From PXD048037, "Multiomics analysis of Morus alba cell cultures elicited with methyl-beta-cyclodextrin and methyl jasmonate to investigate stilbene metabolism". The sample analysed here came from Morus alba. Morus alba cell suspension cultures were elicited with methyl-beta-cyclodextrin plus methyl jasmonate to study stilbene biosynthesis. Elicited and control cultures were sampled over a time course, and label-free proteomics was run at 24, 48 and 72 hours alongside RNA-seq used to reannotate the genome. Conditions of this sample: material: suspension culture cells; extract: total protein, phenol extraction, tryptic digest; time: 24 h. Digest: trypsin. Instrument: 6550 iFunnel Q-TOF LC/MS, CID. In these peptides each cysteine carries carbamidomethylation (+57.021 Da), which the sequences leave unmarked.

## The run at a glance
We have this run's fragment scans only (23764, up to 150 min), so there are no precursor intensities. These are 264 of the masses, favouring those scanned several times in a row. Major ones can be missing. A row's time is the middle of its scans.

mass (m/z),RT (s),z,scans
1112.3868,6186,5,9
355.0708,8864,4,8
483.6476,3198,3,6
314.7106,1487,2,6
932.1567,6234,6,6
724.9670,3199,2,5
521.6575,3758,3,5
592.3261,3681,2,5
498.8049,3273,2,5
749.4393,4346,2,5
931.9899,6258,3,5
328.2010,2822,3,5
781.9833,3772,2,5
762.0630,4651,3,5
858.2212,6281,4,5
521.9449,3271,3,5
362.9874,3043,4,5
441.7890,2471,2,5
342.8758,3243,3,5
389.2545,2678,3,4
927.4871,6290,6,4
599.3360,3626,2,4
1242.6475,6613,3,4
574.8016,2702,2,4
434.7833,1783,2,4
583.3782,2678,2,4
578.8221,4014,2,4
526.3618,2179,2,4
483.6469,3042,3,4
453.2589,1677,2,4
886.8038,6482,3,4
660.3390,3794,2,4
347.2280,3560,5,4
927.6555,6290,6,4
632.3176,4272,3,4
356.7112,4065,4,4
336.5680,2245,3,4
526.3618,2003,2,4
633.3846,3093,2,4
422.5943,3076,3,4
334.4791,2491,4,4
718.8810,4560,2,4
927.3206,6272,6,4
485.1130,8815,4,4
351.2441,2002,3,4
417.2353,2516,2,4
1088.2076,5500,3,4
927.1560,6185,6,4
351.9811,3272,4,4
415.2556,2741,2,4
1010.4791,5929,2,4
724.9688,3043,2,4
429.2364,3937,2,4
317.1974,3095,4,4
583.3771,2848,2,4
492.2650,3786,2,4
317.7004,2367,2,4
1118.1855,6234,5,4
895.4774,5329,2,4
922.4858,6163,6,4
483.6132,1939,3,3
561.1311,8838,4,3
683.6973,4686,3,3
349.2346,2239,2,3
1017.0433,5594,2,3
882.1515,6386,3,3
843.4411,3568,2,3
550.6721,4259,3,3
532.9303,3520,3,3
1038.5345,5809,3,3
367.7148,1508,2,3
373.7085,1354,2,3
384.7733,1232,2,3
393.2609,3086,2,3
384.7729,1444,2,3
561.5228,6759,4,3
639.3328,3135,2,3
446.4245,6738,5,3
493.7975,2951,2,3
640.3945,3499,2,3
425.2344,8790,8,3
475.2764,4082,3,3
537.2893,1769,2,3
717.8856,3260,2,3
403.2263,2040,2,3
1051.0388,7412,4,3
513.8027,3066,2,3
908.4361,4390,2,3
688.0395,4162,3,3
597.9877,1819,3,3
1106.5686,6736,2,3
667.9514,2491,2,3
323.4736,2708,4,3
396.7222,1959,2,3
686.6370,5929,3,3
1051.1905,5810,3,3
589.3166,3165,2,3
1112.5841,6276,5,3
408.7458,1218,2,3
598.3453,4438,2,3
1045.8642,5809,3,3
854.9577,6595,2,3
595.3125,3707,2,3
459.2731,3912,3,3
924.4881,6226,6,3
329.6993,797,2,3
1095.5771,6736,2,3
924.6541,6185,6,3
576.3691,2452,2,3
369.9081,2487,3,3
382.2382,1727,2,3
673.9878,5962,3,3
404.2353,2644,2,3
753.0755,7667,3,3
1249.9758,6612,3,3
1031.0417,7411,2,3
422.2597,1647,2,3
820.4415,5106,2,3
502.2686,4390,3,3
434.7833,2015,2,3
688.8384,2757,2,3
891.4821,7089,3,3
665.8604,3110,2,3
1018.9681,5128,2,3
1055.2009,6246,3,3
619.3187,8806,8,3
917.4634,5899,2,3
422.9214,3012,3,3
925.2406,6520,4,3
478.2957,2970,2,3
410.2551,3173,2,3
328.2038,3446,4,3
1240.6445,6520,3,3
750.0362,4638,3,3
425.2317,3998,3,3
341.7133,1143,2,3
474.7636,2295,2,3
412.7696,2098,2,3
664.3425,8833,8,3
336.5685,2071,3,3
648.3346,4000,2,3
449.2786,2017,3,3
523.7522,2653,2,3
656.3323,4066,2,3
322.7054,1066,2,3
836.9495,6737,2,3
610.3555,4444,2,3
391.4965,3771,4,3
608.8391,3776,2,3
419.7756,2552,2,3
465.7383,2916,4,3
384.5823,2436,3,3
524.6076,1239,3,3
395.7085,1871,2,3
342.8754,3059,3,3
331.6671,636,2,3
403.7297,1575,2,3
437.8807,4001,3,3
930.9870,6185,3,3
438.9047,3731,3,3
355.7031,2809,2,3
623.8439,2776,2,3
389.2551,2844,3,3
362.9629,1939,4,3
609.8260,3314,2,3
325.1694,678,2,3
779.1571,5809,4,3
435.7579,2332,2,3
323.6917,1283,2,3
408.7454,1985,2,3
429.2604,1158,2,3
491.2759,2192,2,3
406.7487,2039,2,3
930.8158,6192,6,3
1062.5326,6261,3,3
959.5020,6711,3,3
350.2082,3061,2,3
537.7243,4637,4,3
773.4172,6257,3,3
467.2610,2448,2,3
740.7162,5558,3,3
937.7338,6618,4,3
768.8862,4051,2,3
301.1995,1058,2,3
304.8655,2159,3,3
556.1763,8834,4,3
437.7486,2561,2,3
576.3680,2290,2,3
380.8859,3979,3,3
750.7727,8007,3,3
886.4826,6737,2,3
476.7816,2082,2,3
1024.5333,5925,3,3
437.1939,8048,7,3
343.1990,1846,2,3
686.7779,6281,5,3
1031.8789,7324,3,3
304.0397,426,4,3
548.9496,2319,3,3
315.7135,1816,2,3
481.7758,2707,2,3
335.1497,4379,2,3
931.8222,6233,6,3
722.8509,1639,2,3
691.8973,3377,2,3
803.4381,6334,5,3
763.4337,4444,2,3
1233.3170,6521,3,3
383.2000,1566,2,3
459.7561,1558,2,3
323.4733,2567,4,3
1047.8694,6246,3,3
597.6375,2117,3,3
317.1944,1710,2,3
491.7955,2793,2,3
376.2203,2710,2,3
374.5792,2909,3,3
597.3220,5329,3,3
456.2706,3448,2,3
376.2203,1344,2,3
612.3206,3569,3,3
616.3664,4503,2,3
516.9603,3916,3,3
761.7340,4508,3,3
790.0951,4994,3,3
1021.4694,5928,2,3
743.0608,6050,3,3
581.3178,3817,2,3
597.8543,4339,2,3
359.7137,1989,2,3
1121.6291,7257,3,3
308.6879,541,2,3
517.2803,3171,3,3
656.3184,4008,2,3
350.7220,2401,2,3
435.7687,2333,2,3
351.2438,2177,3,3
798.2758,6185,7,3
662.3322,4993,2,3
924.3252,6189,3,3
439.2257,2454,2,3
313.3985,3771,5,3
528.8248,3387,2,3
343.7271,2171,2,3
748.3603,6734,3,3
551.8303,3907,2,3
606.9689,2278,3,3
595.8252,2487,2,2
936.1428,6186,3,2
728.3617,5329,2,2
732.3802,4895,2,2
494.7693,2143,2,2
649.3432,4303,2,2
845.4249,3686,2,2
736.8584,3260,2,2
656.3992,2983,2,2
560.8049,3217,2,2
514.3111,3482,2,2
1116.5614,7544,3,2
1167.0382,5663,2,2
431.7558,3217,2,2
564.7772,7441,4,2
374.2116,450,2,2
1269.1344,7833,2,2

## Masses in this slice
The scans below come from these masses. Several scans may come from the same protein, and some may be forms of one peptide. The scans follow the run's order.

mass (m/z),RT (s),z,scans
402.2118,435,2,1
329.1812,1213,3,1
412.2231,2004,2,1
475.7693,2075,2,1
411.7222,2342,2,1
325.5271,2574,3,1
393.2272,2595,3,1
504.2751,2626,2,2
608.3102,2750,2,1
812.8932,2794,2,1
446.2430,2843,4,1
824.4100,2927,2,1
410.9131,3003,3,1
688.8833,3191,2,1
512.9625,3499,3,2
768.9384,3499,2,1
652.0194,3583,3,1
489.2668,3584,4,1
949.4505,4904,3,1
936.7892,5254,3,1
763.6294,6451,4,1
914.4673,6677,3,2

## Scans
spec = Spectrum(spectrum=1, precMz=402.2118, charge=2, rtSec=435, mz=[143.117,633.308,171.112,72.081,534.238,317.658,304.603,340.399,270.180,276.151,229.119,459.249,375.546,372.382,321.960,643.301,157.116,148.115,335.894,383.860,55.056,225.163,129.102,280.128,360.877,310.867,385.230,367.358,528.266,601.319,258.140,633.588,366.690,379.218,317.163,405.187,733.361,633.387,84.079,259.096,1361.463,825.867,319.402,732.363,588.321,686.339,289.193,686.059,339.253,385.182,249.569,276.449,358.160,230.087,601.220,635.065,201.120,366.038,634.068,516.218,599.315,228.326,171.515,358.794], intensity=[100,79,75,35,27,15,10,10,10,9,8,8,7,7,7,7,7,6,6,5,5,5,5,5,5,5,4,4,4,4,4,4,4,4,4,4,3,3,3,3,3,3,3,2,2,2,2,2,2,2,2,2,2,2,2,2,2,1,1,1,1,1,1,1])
Interpretation: AVVEEEK - 65%
From: Patellin-3 (L484_008304, W9RNQ0, Morus notabilis), if the peptide is right
Peak labels: immonium V = 72.08, immonium K-NH3 = 84.08, y1-H2O = 129.10, a2 = 143.12, b2 = 171.11, int. VE-CO = 201.12, int. VE = 229.12, y2-H2O = 258.14, b3 = 270.18, y2 = 276.15, y5(2+) = 317.16, int. VEE = 358.16, y6(2+) = 366.69, b5 = 528.27, y4 = 534.24, y5 = 633.31, y6 = 732.36

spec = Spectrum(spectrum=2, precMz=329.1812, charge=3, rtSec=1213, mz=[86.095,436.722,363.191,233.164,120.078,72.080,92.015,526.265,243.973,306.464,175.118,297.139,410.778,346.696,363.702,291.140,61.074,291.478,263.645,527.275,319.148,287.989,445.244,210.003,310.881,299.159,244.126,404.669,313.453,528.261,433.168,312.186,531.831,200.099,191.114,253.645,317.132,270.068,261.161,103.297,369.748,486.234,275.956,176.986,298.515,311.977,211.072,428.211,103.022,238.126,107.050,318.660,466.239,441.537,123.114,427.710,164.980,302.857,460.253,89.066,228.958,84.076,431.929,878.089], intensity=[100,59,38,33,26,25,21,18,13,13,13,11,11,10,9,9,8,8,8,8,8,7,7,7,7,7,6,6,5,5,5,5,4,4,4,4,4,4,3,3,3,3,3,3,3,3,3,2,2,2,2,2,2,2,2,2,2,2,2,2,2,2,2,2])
Interpretation: LFAQHVDR - 85%
From: Uncharacterized protein (L484_008900, W9RSV6, Morus notabilis)
Peak labels: immonium V = 72.08, immonium L/I = 86.10, immonium F = 120.08, y1 = 175.12, a2 = 233.16, b2 = 261.16, y4(2+) = 263.65, b5(2+) = 299.16, y5-H2O(2+) = 318.66, y6(2+) = 363.19, y7-H2O(2+) = 427.71, y7-NH3(2+) = 428.21, y7(2+) = 436.72, b4 = 460.25, y4 = 526.27

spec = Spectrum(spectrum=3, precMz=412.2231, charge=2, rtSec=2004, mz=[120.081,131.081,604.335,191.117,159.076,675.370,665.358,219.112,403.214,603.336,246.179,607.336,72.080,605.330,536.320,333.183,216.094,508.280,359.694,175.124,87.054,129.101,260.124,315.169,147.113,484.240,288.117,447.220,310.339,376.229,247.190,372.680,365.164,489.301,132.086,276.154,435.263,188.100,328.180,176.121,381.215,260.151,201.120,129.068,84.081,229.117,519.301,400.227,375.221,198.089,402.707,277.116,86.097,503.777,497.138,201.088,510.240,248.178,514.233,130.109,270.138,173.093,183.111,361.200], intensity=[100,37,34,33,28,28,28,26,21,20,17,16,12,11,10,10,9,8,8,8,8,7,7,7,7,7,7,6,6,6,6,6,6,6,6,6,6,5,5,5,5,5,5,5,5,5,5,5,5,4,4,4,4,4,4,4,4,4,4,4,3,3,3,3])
Interpretation: SAETLFR - 35%
From: Patellin-3 (L484_008304, W9RNQ0, Morus notabilis), if the peptide is right
Peak labels: immonium L/I = 86.10, immonium F = 120.08, a2 = 131.08, a2 M+1 = 132.09, b2 = 159.08, int. AE-CO = 173.09, int. AE = 201.09, a3 = 260.12, y4-NH3(2+) = 260.15, b3 = 288.12, y5(2+) = 333.18, y6-H2O(2+) = 359.69, p-H2O(2+) = 403.21, y3 = 435.26, b5-H2O = 484.24, y4-NH3 = 519.30, y4 = 536.32, y5 = 665.36

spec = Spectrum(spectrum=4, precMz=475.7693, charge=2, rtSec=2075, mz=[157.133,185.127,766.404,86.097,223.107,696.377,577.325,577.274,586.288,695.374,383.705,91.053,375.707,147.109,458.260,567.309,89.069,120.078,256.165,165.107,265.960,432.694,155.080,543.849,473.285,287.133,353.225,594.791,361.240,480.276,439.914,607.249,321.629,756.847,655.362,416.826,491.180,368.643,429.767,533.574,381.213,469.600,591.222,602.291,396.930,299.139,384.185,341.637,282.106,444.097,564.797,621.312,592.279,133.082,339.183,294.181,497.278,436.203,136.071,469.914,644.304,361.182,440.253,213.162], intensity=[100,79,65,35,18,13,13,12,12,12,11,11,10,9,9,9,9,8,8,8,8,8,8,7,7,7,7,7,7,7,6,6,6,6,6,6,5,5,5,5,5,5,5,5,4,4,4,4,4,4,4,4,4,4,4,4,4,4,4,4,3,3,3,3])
Interpretation: AIAQSVSFK - 99%
From: Patellin-3 (L484_008304, W9RNQ0, Morus notabilis)
Peak labels: immonium L/I = 86.10, immonium F = 120.08, a2 = 157.13, b2 = 185.13, b3 = 256.17, int. AQS = 287.13, y2 = 294.18, y6-H2O(2+) = 339.18, y3 = 381.21, y7(2+) = 383.71, y8(2+) = 440.25, y4 = 480.28, y5 = 567.31, y6 = 695.37, y7 = 766.40

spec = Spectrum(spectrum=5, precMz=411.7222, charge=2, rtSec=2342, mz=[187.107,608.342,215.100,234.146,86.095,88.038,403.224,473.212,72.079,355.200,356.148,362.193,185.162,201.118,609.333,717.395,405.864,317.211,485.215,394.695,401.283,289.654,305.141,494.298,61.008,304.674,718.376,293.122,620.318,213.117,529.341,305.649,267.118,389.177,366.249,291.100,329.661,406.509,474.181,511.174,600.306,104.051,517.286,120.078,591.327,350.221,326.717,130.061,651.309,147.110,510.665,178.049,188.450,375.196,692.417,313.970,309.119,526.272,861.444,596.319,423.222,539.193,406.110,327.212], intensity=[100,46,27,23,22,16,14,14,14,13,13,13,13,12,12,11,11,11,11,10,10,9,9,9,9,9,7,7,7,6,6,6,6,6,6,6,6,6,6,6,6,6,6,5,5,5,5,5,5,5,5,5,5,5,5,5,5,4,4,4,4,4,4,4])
Interpretation: DVNFLSK - 60%
From: C2 domain-containing protein (L484_002544, W9RKZ0, Morus notabilis), if the peptide is right
Peak labels: immonium V = 72.08, immonium L/I = 86.10, a1 = 88.04, y1 = 147.11, a2 = 187.11, b2 = 215.10, y2 = 234.15, y5(2+) = 304.67, y4 = 494.30, y5 = 608.34

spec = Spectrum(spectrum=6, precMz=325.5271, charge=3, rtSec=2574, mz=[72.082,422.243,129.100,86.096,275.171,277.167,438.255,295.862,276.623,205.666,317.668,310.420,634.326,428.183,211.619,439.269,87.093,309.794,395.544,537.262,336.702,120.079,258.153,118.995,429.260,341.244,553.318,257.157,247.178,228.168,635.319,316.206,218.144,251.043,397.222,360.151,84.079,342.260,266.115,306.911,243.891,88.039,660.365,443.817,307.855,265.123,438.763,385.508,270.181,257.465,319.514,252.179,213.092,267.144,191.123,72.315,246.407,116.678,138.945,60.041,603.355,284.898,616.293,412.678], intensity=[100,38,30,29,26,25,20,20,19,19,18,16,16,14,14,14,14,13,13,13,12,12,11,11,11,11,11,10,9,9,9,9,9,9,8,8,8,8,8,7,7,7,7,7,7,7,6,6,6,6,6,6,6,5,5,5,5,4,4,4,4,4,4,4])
Interpretation: VKIPDFGAK - 98%
From: ER membrane protein complex subunit 7 beta-sandwich domain-containing protein (L484_008511, W9RLJ8, Morus notabilis)
Peak labels: immonium V = 72.08, immonium L/I = 86.10, immonium D = 88.04, immonium F = 120.08, b2 = 228.17, y3 = 275.17, b5(2+) = 277.17, y6(2+) = 317.67, y4 = 422.24, y8(2+) = 438.26, y5 = 537.26, y6 = 634.33

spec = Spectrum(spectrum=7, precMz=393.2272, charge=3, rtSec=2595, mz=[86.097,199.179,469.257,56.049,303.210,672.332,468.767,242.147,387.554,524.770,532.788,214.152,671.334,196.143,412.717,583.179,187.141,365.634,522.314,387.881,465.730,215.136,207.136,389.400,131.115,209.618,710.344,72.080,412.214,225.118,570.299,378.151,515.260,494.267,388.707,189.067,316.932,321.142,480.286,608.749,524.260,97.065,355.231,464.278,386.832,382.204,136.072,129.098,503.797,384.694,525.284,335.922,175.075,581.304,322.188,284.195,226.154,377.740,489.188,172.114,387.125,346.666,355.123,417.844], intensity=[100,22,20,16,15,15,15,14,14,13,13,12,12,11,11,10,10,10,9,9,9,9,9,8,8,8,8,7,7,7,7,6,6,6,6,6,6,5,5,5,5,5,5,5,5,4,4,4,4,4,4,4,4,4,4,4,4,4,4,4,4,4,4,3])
Interpretation: LQLLEYDKR - 99%
From: Protein-lysine N-methyltransferase L484_012428 (L484_012428, W9S133, Morus notabilis)
Peak labels: immonium L/I = 86.10, a2 = 214.15, b2-NH3 = 225.12, b2 = 242.15, y2 = 303.21, y5-H2O(2+) = 346.67, b3 = 355.23, p-NH3(3+) = 387.55, y6(2+) = 412.21, y7(2+) = 468.77, y8(2+) = 532.79, y4 = 581.30, y5 = 710.34

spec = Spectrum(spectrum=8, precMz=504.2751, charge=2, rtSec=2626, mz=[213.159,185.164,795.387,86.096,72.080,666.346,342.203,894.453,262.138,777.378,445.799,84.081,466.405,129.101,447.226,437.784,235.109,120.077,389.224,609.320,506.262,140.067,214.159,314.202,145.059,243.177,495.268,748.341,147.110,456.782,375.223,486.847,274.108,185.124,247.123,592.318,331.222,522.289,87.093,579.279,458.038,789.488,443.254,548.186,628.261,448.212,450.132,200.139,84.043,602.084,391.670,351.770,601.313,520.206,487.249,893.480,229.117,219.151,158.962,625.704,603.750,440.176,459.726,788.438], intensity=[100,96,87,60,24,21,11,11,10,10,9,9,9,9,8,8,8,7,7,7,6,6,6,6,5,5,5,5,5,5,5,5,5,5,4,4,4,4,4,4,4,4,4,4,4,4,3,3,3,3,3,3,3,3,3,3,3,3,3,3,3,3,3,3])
Interpretation: LVEGSFLDK - 99%
From: ubiquitinyl hydrolase 1 (L484_024018, W9RXQ9, Morus notabilis)
Peak labels: immonium V = 72.08, immonium E-H2O = 84.04, immonium K-NH3 = 84.08, immonium L/I = 86.10, y1-H2O = 129.10, int. GS = 145.06, y1 = 147.11, a2 = 185.16, b2 = 213.16, int. VE = 229.12, y2 = 262.14, a3 = 314.20, b3 = 342.20, y3 = 375.22, p-H2O(2+) = 495.27, y4 = 522.29, y5 = 609.32, y6 = 666.35, y7-H2O = 777.38, y7 = 795.39, y8 = 894.45

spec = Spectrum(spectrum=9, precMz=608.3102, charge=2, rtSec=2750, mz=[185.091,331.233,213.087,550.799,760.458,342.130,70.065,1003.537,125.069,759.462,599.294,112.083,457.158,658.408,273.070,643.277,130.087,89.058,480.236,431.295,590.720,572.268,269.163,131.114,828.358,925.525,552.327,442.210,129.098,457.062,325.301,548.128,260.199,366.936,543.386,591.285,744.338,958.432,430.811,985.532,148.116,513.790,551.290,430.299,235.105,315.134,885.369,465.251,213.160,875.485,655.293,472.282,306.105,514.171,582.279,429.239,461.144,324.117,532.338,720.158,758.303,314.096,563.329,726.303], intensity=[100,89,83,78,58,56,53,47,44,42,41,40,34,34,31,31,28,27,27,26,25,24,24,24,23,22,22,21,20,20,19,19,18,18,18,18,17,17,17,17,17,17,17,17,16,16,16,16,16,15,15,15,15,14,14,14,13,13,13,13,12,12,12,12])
Interpretation: DPEDTDIVALK - 99%
From: Aspartic proteinase (L484_008067, W9RRG4, Morus notabilis)
Peak labels: immonium P = 70.07, y1-NH3 = 130.09, a2 = 185.09, b2 = 213.09, int. IV = 213.16, y2 = 260.20, b3-H2O = 324.12, y3 = 331.23, b3 = 342.13, y8-NH3(2+) = 429.24, y4 = 430.30, b4 = 457.16, y5 = 543.39, y10(2+) = 550.80, p-H2O(2+) = 599.29, y6 = 658.41, y7 = 759.46, b8 = 885.37, y9-H2O = 985.53, y9 = 1003.54

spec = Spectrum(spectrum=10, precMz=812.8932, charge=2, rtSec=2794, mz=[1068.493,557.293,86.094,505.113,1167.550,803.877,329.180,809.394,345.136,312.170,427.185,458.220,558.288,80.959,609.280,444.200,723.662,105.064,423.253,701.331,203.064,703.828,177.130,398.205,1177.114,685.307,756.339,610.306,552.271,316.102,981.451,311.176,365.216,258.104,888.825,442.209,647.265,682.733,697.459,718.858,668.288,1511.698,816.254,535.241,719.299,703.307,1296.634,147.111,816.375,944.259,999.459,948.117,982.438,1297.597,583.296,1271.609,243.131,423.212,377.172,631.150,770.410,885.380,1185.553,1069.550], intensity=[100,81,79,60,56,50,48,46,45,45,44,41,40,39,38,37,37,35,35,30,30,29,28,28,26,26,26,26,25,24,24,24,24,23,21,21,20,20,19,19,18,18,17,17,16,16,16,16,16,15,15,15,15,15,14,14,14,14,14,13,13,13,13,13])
Interpretation: ISQEVSGDSLGEEFK - 99%
From: non-specific serine/threonine protein kinase (L484_012739, W9RID5, Morus notabilis)
Peak labels: immonium L/I = 86.09, y1 = 147.11, int. DS = 203.06, b3-H2O = 311.18, b3 = 329.18, b4 = 458.22, y4-NH3 = 535.24, y4 = 552.27, b5 = 557.29, y5 = 609.28, y13-H2O(2+) = 703.83, y14(2+) = 756.34, p-H2O(2+) = 803.88, y7 = 809.39, b8 = 816.38, b9-H2O = 885.38, y9 = 981.45, b10-NH3 = 999.46, y10 = 1068.49, y11 = 1167.55, y14 = 1511.70

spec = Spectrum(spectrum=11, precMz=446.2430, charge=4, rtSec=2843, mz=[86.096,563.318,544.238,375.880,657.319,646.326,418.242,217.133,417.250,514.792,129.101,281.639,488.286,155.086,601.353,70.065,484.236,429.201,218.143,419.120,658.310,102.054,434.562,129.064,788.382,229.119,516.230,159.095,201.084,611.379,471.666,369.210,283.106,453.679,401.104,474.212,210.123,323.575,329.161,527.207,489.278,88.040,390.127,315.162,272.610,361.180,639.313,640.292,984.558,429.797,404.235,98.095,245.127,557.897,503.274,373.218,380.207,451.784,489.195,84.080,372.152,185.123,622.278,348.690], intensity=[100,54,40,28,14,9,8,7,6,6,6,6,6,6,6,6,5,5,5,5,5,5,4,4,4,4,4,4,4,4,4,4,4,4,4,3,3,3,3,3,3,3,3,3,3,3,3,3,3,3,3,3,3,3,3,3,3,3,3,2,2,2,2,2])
Interpretation: KGENDLPGLTDIEKPR - 90%
From: non-specific serine/threonine protein kinase (L484_012739, W9RID5, Morus notabilis)
Peak labels: immonium P = 70.07, immonium K-NH3 = 84.08, immonium L/I = 86.10, immonium D = 88.04, immonium E = 102.05, int. DL = 229.12, b3 = 315.16, b6(2+) = 329.16, int. PGLT = 369.21, y10(3+) = 375.88, b4 = 429.20, int. PGLTD = 484.24, y9(2+) = 514.79, b5-NH3 = 527.21, b5 = 544.24, y10(2+) = 563.32, b6-H2O = 639.31, b6-NH3 = 640.29, b6 = 657.32

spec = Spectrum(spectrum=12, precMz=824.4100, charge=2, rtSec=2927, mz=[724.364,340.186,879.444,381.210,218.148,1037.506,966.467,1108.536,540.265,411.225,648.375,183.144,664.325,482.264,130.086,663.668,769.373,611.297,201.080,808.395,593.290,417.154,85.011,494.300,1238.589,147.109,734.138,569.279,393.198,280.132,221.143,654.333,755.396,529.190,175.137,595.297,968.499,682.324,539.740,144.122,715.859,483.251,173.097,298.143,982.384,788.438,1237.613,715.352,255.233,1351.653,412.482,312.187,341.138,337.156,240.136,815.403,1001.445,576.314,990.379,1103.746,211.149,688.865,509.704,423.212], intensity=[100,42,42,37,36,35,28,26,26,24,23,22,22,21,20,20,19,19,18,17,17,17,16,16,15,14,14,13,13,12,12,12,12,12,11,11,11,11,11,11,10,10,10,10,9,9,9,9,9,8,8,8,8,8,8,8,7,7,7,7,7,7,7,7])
Interpretation: EAPLEAASACPGIYAK - 99%
From: Protein EXORDIUM (L484_012732, W9RWH6, Morus notabilis)
Peak labels: y1-NH3 = 130.09, y2 = 218.15, b3-H2O = 280.13, b3 = 298.14, int. PLE = 340.19, y3 = 381.21, b4 = 411.23, y4 = 494.30, b5 = 540.27, b6-H2O = 593.29, b6 = 611.30, y6 = 648.38, b7-H2O = 664.33, y14-H2O(2+) = 715.35, y14-NH3(2+) = 715.86, y14(2+) = 724.36, b8 = 769.37, y7 = 808.40, p-H2O(2+) = 815.40, y8 = 879.44, y9 = 966.47, y10 = 1037.51, y11 = 1108.54

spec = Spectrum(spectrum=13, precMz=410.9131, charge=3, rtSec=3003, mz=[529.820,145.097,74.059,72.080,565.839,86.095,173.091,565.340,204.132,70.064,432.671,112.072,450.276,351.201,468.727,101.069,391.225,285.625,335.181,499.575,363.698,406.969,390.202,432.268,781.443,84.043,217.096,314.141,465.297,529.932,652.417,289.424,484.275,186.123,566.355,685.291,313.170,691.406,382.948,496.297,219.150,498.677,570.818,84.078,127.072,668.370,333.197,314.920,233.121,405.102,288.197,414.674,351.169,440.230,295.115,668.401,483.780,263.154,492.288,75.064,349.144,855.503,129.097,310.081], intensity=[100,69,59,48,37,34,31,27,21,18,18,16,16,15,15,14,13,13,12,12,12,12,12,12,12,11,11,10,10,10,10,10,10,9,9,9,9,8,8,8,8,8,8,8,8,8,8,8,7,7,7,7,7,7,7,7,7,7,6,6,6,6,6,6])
Interpretation: TAERPLIVFGK - 99%
From: 2-hydroxyacyl-CoA lyase (L484_027106, W9S901, Morus notabilis)
Peak labels: immonium P = 70.06, immonium V = 72.08, y1(2+) = 74.06, immonium E-H2O = 84.04, immonium L/I = 86.10, a2 = 145.10, b2 = 173.09, y2-H2O = 186.12, y2 = 204.13, y3 = 351.20, b7(2+) = 391.23, b4-H2O = 440.23, y4 = 450.28, y8(2+) = 465.30, y9(2+) = 529.82, y10(2+) = 565.34, y10(2+) M+1 = 565.84, b6 = 668.37, b7 = 781.44

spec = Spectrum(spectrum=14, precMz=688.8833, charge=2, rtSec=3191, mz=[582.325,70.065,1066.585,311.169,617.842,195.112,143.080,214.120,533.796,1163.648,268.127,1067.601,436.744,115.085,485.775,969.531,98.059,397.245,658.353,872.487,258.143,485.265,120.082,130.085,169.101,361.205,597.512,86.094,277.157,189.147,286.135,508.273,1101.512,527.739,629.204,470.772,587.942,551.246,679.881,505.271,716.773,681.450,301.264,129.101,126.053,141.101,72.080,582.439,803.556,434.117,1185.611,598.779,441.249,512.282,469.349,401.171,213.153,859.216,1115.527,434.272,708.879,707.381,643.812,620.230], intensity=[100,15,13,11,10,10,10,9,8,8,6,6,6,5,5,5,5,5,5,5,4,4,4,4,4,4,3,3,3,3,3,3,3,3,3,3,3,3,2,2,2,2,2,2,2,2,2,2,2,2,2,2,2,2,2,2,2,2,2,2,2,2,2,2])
Interpretation: AAAPPPPPAVFVDK - 99%
From: Succinyl-CoA ligase [ADP-forming] subunit alpha-1 (L484_007391, W9QCM0, Morus notabilis)
Peak labels: immonium P = 70.07, immonium V = 72.08, a2 = 115.09, immonium F = 120.08, y1-H2O = 129.10, y1-NH3 = 130.09, b2 = 143.08, int. PP = 195.11, b3 = 214.12, b4 = 311.17, y3 = 361.21, y8(2+) = 436.74, y9(2+) = 485.27, b6 = 505.27, y4 = 508.27, int. PPAVF = 512.28, y10(2+) = 533.80, y11(2+) = 582.33, y12(2+) = 617.84, p-H2O(2+) = 679.88, y8 = 872.49, y9 = 969.53, y10 = 1066.59, y11 = 1163.65

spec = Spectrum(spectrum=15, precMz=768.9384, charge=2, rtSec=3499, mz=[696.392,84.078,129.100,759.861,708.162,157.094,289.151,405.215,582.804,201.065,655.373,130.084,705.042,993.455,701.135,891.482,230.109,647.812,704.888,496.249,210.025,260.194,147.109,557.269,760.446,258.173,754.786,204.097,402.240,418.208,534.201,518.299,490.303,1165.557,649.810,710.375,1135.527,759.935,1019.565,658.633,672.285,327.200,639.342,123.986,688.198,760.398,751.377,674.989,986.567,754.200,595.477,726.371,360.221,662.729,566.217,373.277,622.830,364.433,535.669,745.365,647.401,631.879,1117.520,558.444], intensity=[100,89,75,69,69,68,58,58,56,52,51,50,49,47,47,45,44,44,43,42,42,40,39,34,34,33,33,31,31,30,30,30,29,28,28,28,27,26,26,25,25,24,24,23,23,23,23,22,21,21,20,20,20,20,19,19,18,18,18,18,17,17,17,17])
Interpretation: KFELKPEEYILK - 99%
From: Aspartic proteinase (L484_008067, W9RRG4, Morus notabilis)
Peak labels: y1-NH3 = 130.08, y2 = 260.19, y3 = 373.28, b3 = 405.22, a4 = 490.30, b4 = 518.30, b9(2+) = 582.80, b10(2+) = 639.34, y11(2+) = 704.89, p-H2O(2+) = 759.94, y7 = 891.48, y8 = 1019.57

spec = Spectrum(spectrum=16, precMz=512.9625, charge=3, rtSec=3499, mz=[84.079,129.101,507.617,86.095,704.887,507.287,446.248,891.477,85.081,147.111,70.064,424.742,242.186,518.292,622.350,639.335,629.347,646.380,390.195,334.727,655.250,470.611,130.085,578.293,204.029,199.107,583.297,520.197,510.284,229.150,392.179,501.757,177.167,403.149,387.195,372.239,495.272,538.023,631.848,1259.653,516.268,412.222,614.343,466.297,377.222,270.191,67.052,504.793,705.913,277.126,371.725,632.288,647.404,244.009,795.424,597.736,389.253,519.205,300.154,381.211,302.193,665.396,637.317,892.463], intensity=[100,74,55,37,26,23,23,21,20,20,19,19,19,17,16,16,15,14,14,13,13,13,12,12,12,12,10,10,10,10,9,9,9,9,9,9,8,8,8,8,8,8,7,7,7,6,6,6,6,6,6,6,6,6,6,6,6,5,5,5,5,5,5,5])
Same neutral mass as scan 15, at another charge and at about the same time. The peaks in common include that scan's b4, b10(2+), y7 and y11(2+).
Interpretation: KFELKPEEYILK - 99%
From: Aspartic proteinase (L484_008067, W9RRG4, Morus notabilis)
Peak labels: immonium P = 70.06, immonium K-NH3 = 84.08, immonium L/I = 86.10, y1-H2O = 129.10, y1-NH3 = 130.09, y1 = 147.11, y2-H2O = 242.19, a3 = 377.22, b3-H2O = 387.20, y7(2+) = 446.25, p-NH3(3+) = 507.29, y8(2+) = 510.28, b4 = 518.29, int. PEEY = 519.21, y10-H2O(2+) = 622.35, int. PEEYI = 632.29, b10(2+) = 639.34, b5 = 646.38, y5 = 665.40, y11(2+) = 704.89, y7 = 891.48, b10-H2O = 1259.65

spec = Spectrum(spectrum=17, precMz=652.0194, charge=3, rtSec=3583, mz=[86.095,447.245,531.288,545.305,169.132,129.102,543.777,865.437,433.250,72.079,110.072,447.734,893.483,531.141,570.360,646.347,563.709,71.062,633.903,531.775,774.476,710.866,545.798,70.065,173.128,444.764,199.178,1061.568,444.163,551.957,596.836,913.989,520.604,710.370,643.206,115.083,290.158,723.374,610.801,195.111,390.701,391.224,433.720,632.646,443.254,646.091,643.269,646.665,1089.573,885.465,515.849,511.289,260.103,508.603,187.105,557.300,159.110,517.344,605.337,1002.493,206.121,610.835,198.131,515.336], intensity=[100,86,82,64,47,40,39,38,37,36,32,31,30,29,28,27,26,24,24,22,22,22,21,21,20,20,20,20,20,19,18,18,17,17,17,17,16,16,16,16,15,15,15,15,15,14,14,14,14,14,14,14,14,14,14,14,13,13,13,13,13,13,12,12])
Interpretation: KGGTEHLGLPVFNSVAEAK - 60%
From: Succinyl-CoA ligase [ADP-forming] subunit alpha-1 (L484_007391, W9QCM0, Morus notabilis), if the peptide is right
Peak labels: immonium P = 70.07, immonium V = 72.08, immonium L/I = 86.10, immonium H = 110.07, y1-H2O = 129.10, b8(2+) = 390.70, b9(2+) = 447.25, y10(2+) = 531.29, b11(2+) = 545.31, p-NH3(3+) = 646.35, b14-H2O(2+) = 710.37, b14-NH3(2+) = 710.87, b7 = 723.37, y8 = 865.44, b9 = 893.48, y10 = 1061.57

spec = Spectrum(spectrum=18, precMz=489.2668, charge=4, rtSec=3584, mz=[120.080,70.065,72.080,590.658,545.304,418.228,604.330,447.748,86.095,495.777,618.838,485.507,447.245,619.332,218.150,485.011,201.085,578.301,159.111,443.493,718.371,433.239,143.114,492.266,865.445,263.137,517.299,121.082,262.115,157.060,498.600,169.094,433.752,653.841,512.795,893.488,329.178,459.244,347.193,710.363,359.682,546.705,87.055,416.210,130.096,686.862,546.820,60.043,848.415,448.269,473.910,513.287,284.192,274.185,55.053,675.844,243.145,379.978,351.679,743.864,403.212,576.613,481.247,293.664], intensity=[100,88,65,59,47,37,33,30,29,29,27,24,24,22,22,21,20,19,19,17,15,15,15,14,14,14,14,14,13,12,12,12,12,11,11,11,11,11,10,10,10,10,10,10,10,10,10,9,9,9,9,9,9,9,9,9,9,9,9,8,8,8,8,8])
Interpretation: KGGTEHLGLPVFNSVAEAK - 99%
From: Succinyl-CoA ligase [ADP-forming] subunit alpha-1 (L484_007391, W9QCM0, Morus notabilis)
Peak labels: immonium S = 60.04, immonium P = 70.07, immonium V = 72.08, immonium L/I = 86.10, immonium N = 87.06, immonium F = 120.08, immonium F M+1 = 121.08, b2-NH3 = 169.09, int. AE = 201.09, y2 = 218.15, b3 = 243.15, y6-H2O(2+) = 293.66, y3-H2O = 329.18, y3 = 347.19, y4 = 418.23, b9(2+) = 447.25, p-NH3(4+) = 485.01, b10(2+) = 495.78, y5 = 517.30, b11(2+) = 545.30, y6 = 604.33, b12(2+) = 618.84, b14-H2O(2+) = 710.36, y7 = 718.37, y8-NH3 = 848.42, y8 = 865.45, b9 = 893.49

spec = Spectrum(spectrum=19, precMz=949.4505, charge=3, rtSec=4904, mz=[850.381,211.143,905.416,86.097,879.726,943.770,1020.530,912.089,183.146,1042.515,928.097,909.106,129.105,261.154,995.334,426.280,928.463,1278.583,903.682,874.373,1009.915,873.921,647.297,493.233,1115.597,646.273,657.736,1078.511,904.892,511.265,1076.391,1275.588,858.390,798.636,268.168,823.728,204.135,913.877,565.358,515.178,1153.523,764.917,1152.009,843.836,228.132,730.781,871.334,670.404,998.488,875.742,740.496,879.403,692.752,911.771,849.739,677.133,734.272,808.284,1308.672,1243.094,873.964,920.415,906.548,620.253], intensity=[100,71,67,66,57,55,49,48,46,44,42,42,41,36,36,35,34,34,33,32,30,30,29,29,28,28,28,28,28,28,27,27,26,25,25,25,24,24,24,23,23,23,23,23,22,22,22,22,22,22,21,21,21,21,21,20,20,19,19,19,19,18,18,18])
Interpretation: LPSPM[+15.9949]GESAVDCGSLSSLPDVSFTIGGK with a sodium ion in place of a proton (+21.982 Da); the site is not settled - 40%
From: Aspartic proteinase (L484_008067, W9RRG4, Morus notabilis), if the peptide is right
Peak labels: immonium L/I = 86.10, a2 = 183.15, y2 = 204.14, b2 = 211.14, y3 = 261.15, y26(3+) = 879.40, p-NH3(3+) = 943.77, y10 = 1020.53, y11-H2O = 1115.60

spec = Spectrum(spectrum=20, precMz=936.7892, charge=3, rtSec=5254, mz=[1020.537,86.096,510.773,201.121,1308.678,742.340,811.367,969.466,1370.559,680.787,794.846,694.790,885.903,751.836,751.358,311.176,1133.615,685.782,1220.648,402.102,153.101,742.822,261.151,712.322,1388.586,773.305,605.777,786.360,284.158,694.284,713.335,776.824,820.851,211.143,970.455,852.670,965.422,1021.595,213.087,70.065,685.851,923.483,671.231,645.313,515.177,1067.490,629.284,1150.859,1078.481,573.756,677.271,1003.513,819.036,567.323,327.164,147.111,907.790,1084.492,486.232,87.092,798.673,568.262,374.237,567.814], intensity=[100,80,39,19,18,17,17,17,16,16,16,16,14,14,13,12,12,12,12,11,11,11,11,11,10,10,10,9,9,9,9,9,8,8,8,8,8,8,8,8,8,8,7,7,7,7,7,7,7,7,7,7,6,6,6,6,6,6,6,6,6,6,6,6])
Interpretation: LPSPMGESAVDCGSLSSLPDVSFTIGGK - 90%
From: Aspartic proteinase (L484_008067, W9RRG4, Morus notabilis)
Peak labels: immonium P = 70.07, immonium L/I = 86.10, y1 = 147.11, int. SL = 201.12, b2 = 211.14, int. PD = 213.09, y3 = 261.15, y4 = 374.24, y10(2+) = 510.77, y11(2+) = 567.32, b7 = 712.32, y9 = 923.48, b10 = 969.47, y10-NH3 = 1003.51, y10 = 1020.54, b11 = 1084.49, y11 = 1133.62, y12 = 1220.65, b14-H2O = 1370.56, b14 = 1388.59

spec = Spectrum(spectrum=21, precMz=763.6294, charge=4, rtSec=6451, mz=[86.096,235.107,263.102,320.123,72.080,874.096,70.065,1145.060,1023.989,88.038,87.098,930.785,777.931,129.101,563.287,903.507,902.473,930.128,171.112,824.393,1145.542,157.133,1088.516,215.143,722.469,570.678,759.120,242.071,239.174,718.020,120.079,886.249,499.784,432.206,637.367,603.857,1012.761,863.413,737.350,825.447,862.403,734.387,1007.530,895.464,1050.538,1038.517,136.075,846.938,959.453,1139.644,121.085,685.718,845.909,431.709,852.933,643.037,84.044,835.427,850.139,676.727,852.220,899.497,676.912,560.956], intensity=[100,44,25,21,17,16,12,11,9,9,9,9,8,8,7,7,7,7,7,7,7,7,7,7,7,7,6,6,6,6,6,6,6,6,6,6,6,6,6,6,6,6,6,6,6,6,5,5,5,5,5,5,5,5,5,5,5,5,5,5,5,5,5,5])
Interpretation: DFGIDTLIEEDLGSDWDKVVFTHGVDK as its M+1 isotope - 80%
From: Patellin-3 (L484_008304, W9RNQ0, Morus notabilis), if the peptide is right
Peak labels: immonium V = 72.08, immonium E-H2O = 84.04, immonium L/I = 86.10, immonium L/I M+1 = 87.10, a1 = 88.04, immonium F = 120.08, y1-H2O = 129.10, int. GI = 171.11, a2 = 235.11, b2 = 263.10, b3 = 320.12, p-NH3(4+) = 759.12, y8 = 902.47, y25(3+) = 930.13, y18(2+) = 1023.99, y19(2+) = 1088.52, y20(2+) = 1145.06

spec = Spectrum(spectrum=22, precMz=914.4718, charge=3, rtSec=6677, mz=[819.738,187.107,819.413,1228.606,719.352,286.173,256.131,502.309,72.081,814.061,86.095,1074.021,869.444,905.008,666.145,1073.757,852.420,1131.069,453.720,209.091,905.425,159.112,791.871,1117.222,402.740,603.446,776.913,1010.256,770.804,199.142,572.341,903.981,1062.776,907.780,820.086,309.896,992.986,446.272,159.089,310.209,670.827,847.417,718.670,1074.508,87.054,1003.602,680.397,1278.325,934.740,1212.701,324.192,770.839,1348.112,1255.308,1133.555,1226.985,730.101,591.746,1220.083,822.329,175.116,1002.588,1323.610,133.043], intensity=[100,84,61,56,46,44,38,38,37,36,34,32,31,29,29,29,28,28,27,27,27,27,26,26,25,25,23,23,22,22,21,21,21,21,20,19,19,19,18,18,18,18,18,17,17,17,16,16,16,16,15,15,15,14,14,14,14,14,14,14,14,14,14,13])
Interpretation: SVVPVLYDWLSNHNLVWPSLSCR - 90%
From: WD-40 repeat-containing protein MSI4 (L484_027277, W9QS57, Morus notabilis)
Peak labels: immonium V = 72.08, immonium L/I = 86.10, immonium N = 87.05, immonium C(cam) = 133.04, immonium W = 159.09, a2 = 159.11, y1 = 175.12, b2 = 187.11, b3 = 286.17, int. PVL = 310.21, y6 = 719.35, b15(2+) = 869.44, y7 = 905.43, y17(2+) = 1074.02, y20-NH3(2+) = 1220.08, y20(2+) = 1228.61

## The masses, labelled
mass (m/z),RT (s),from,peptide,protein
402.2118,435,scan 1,AVVEEEK (uncertain),"Patellin-3 (W9RNQ0), if the peptide is right"
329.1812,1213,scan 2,LFAQHVDR,Uncharacterized protein (W9RSV6)
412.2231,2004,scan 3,SAETLFR (only a guess),"Patellin-3 (W9RNQ0), if the peptide is right"
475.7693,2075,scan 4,AIAQSVSFK,Patellin-3 (W9RNQ0)
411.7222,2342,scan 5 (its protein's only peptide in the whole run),DVNFLSK (uncertain),"C2 domain-containing protein (W9RKZ0), if the peptide is right (rests on one peptide)"
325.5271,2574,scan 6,VKIPDFGAK,ER membrane protein complex subunit 7 beta-sandwich domain-containing protein (W9RLJ8)
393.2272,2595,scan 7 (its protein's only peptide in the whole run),LQLLEYDKR,Protein-lysine N-methyltransferase L484_012428 (W9S133) (rests on one peptide)
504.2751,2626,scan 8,LVEGSFLDK,ubiquitinyl hydrolase 1 (W9RXQ9)
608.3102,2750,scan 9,DPEDTDIVALK,Aspartic proteinase (W9RRG4)
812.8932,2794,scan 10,ISQEVSGDSLGEEFK,non-specific serine/threonine protein kinase (W9RID5)
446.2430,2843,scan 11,KGENDLPGLTDIEKPR,non-specific serine/threonine protein kinase (W9RID5)
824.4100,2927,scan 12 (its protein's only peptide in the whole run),EAPLEAASACPGIYAK,Protein EXORDIUM (W9RWH6) (rests on one peptide)
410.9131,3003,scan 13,TAERPLIVFGK,2-hydroxyacyl-CoA lyase (W9S901)
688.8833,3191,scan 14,AAAPPPPPAVFVDK,Succinyl-CoA ligase [ADP-forming] subunit alpha-1 (W9QCM0)
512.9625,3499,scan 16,KFELKPEEYILK,Aspartic proteinase (W9RRG4)
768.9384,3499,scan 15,KFELKPEEYILK,Aspartic proteinase (W9RRG4)
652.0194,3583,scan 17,KGGTEHLGLPVFNSVAEAK (uncertain),"Succinyl-CoA ligase [ADP-forming] subunit alpha-1 (W9QCM0), if the peptide is right"
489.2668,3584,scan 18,KGGTEHLGLPVFNSVAEAK,Succinyl-CoA ligase [ADP-forming] subunit alpha-1 (W9QCM0)
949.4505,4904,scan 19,"LPSPM[+15.9949]GESAVDCGSLSSLPDVSFTIGGK and a sodium ion in place of a proton (+21.982 Da), position not fixed by the fragments (only a guess)","Aspartic proteinase (W9RRG4), if the peptide is right"
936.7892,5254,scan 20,LPSPMGESAVDCGSLSSLPDVSFTIGGK,Aspartic proteinase (W9RRG4)
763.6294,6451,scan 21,DFGIDTLIEEDLGSDWDKVVFTHGVDK as its M+1 isotope (uncertain),"Patellin-3 (W9RNQ0), if the peptide is right"
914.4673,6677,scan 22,SVVPVLYDWLSNHNLVWPSLSCR,WD-40 repeat-containing protein MSI4 (W9QS57)

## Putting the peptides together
- Scans 9, 15, 16 and 20: 3 peptides of Aspartic proteinase (L484_008067, W9RRG4, Morus notabilis). These scans cover residues 73-83 and 422-461 of its 514 residues. Scan 19 may belong here too.
- Scans 10 and 11: 2 peptides of non-specific serine/threonine protein kinase (L484_012739, W9RID5, Morus notabilis). These scans cover residues 373-387 and 459-474 of its 590 residues.
- Scans 14 and 18: 2 peptides of Succinyl-CoA ligase [ADP-forming] subunit alpha-1 (L484_007391, W9QCM0, Morus notabilis). These scans cover residues 33-46 and 82-100 of its 273 residues. Scan 17 may belong here too.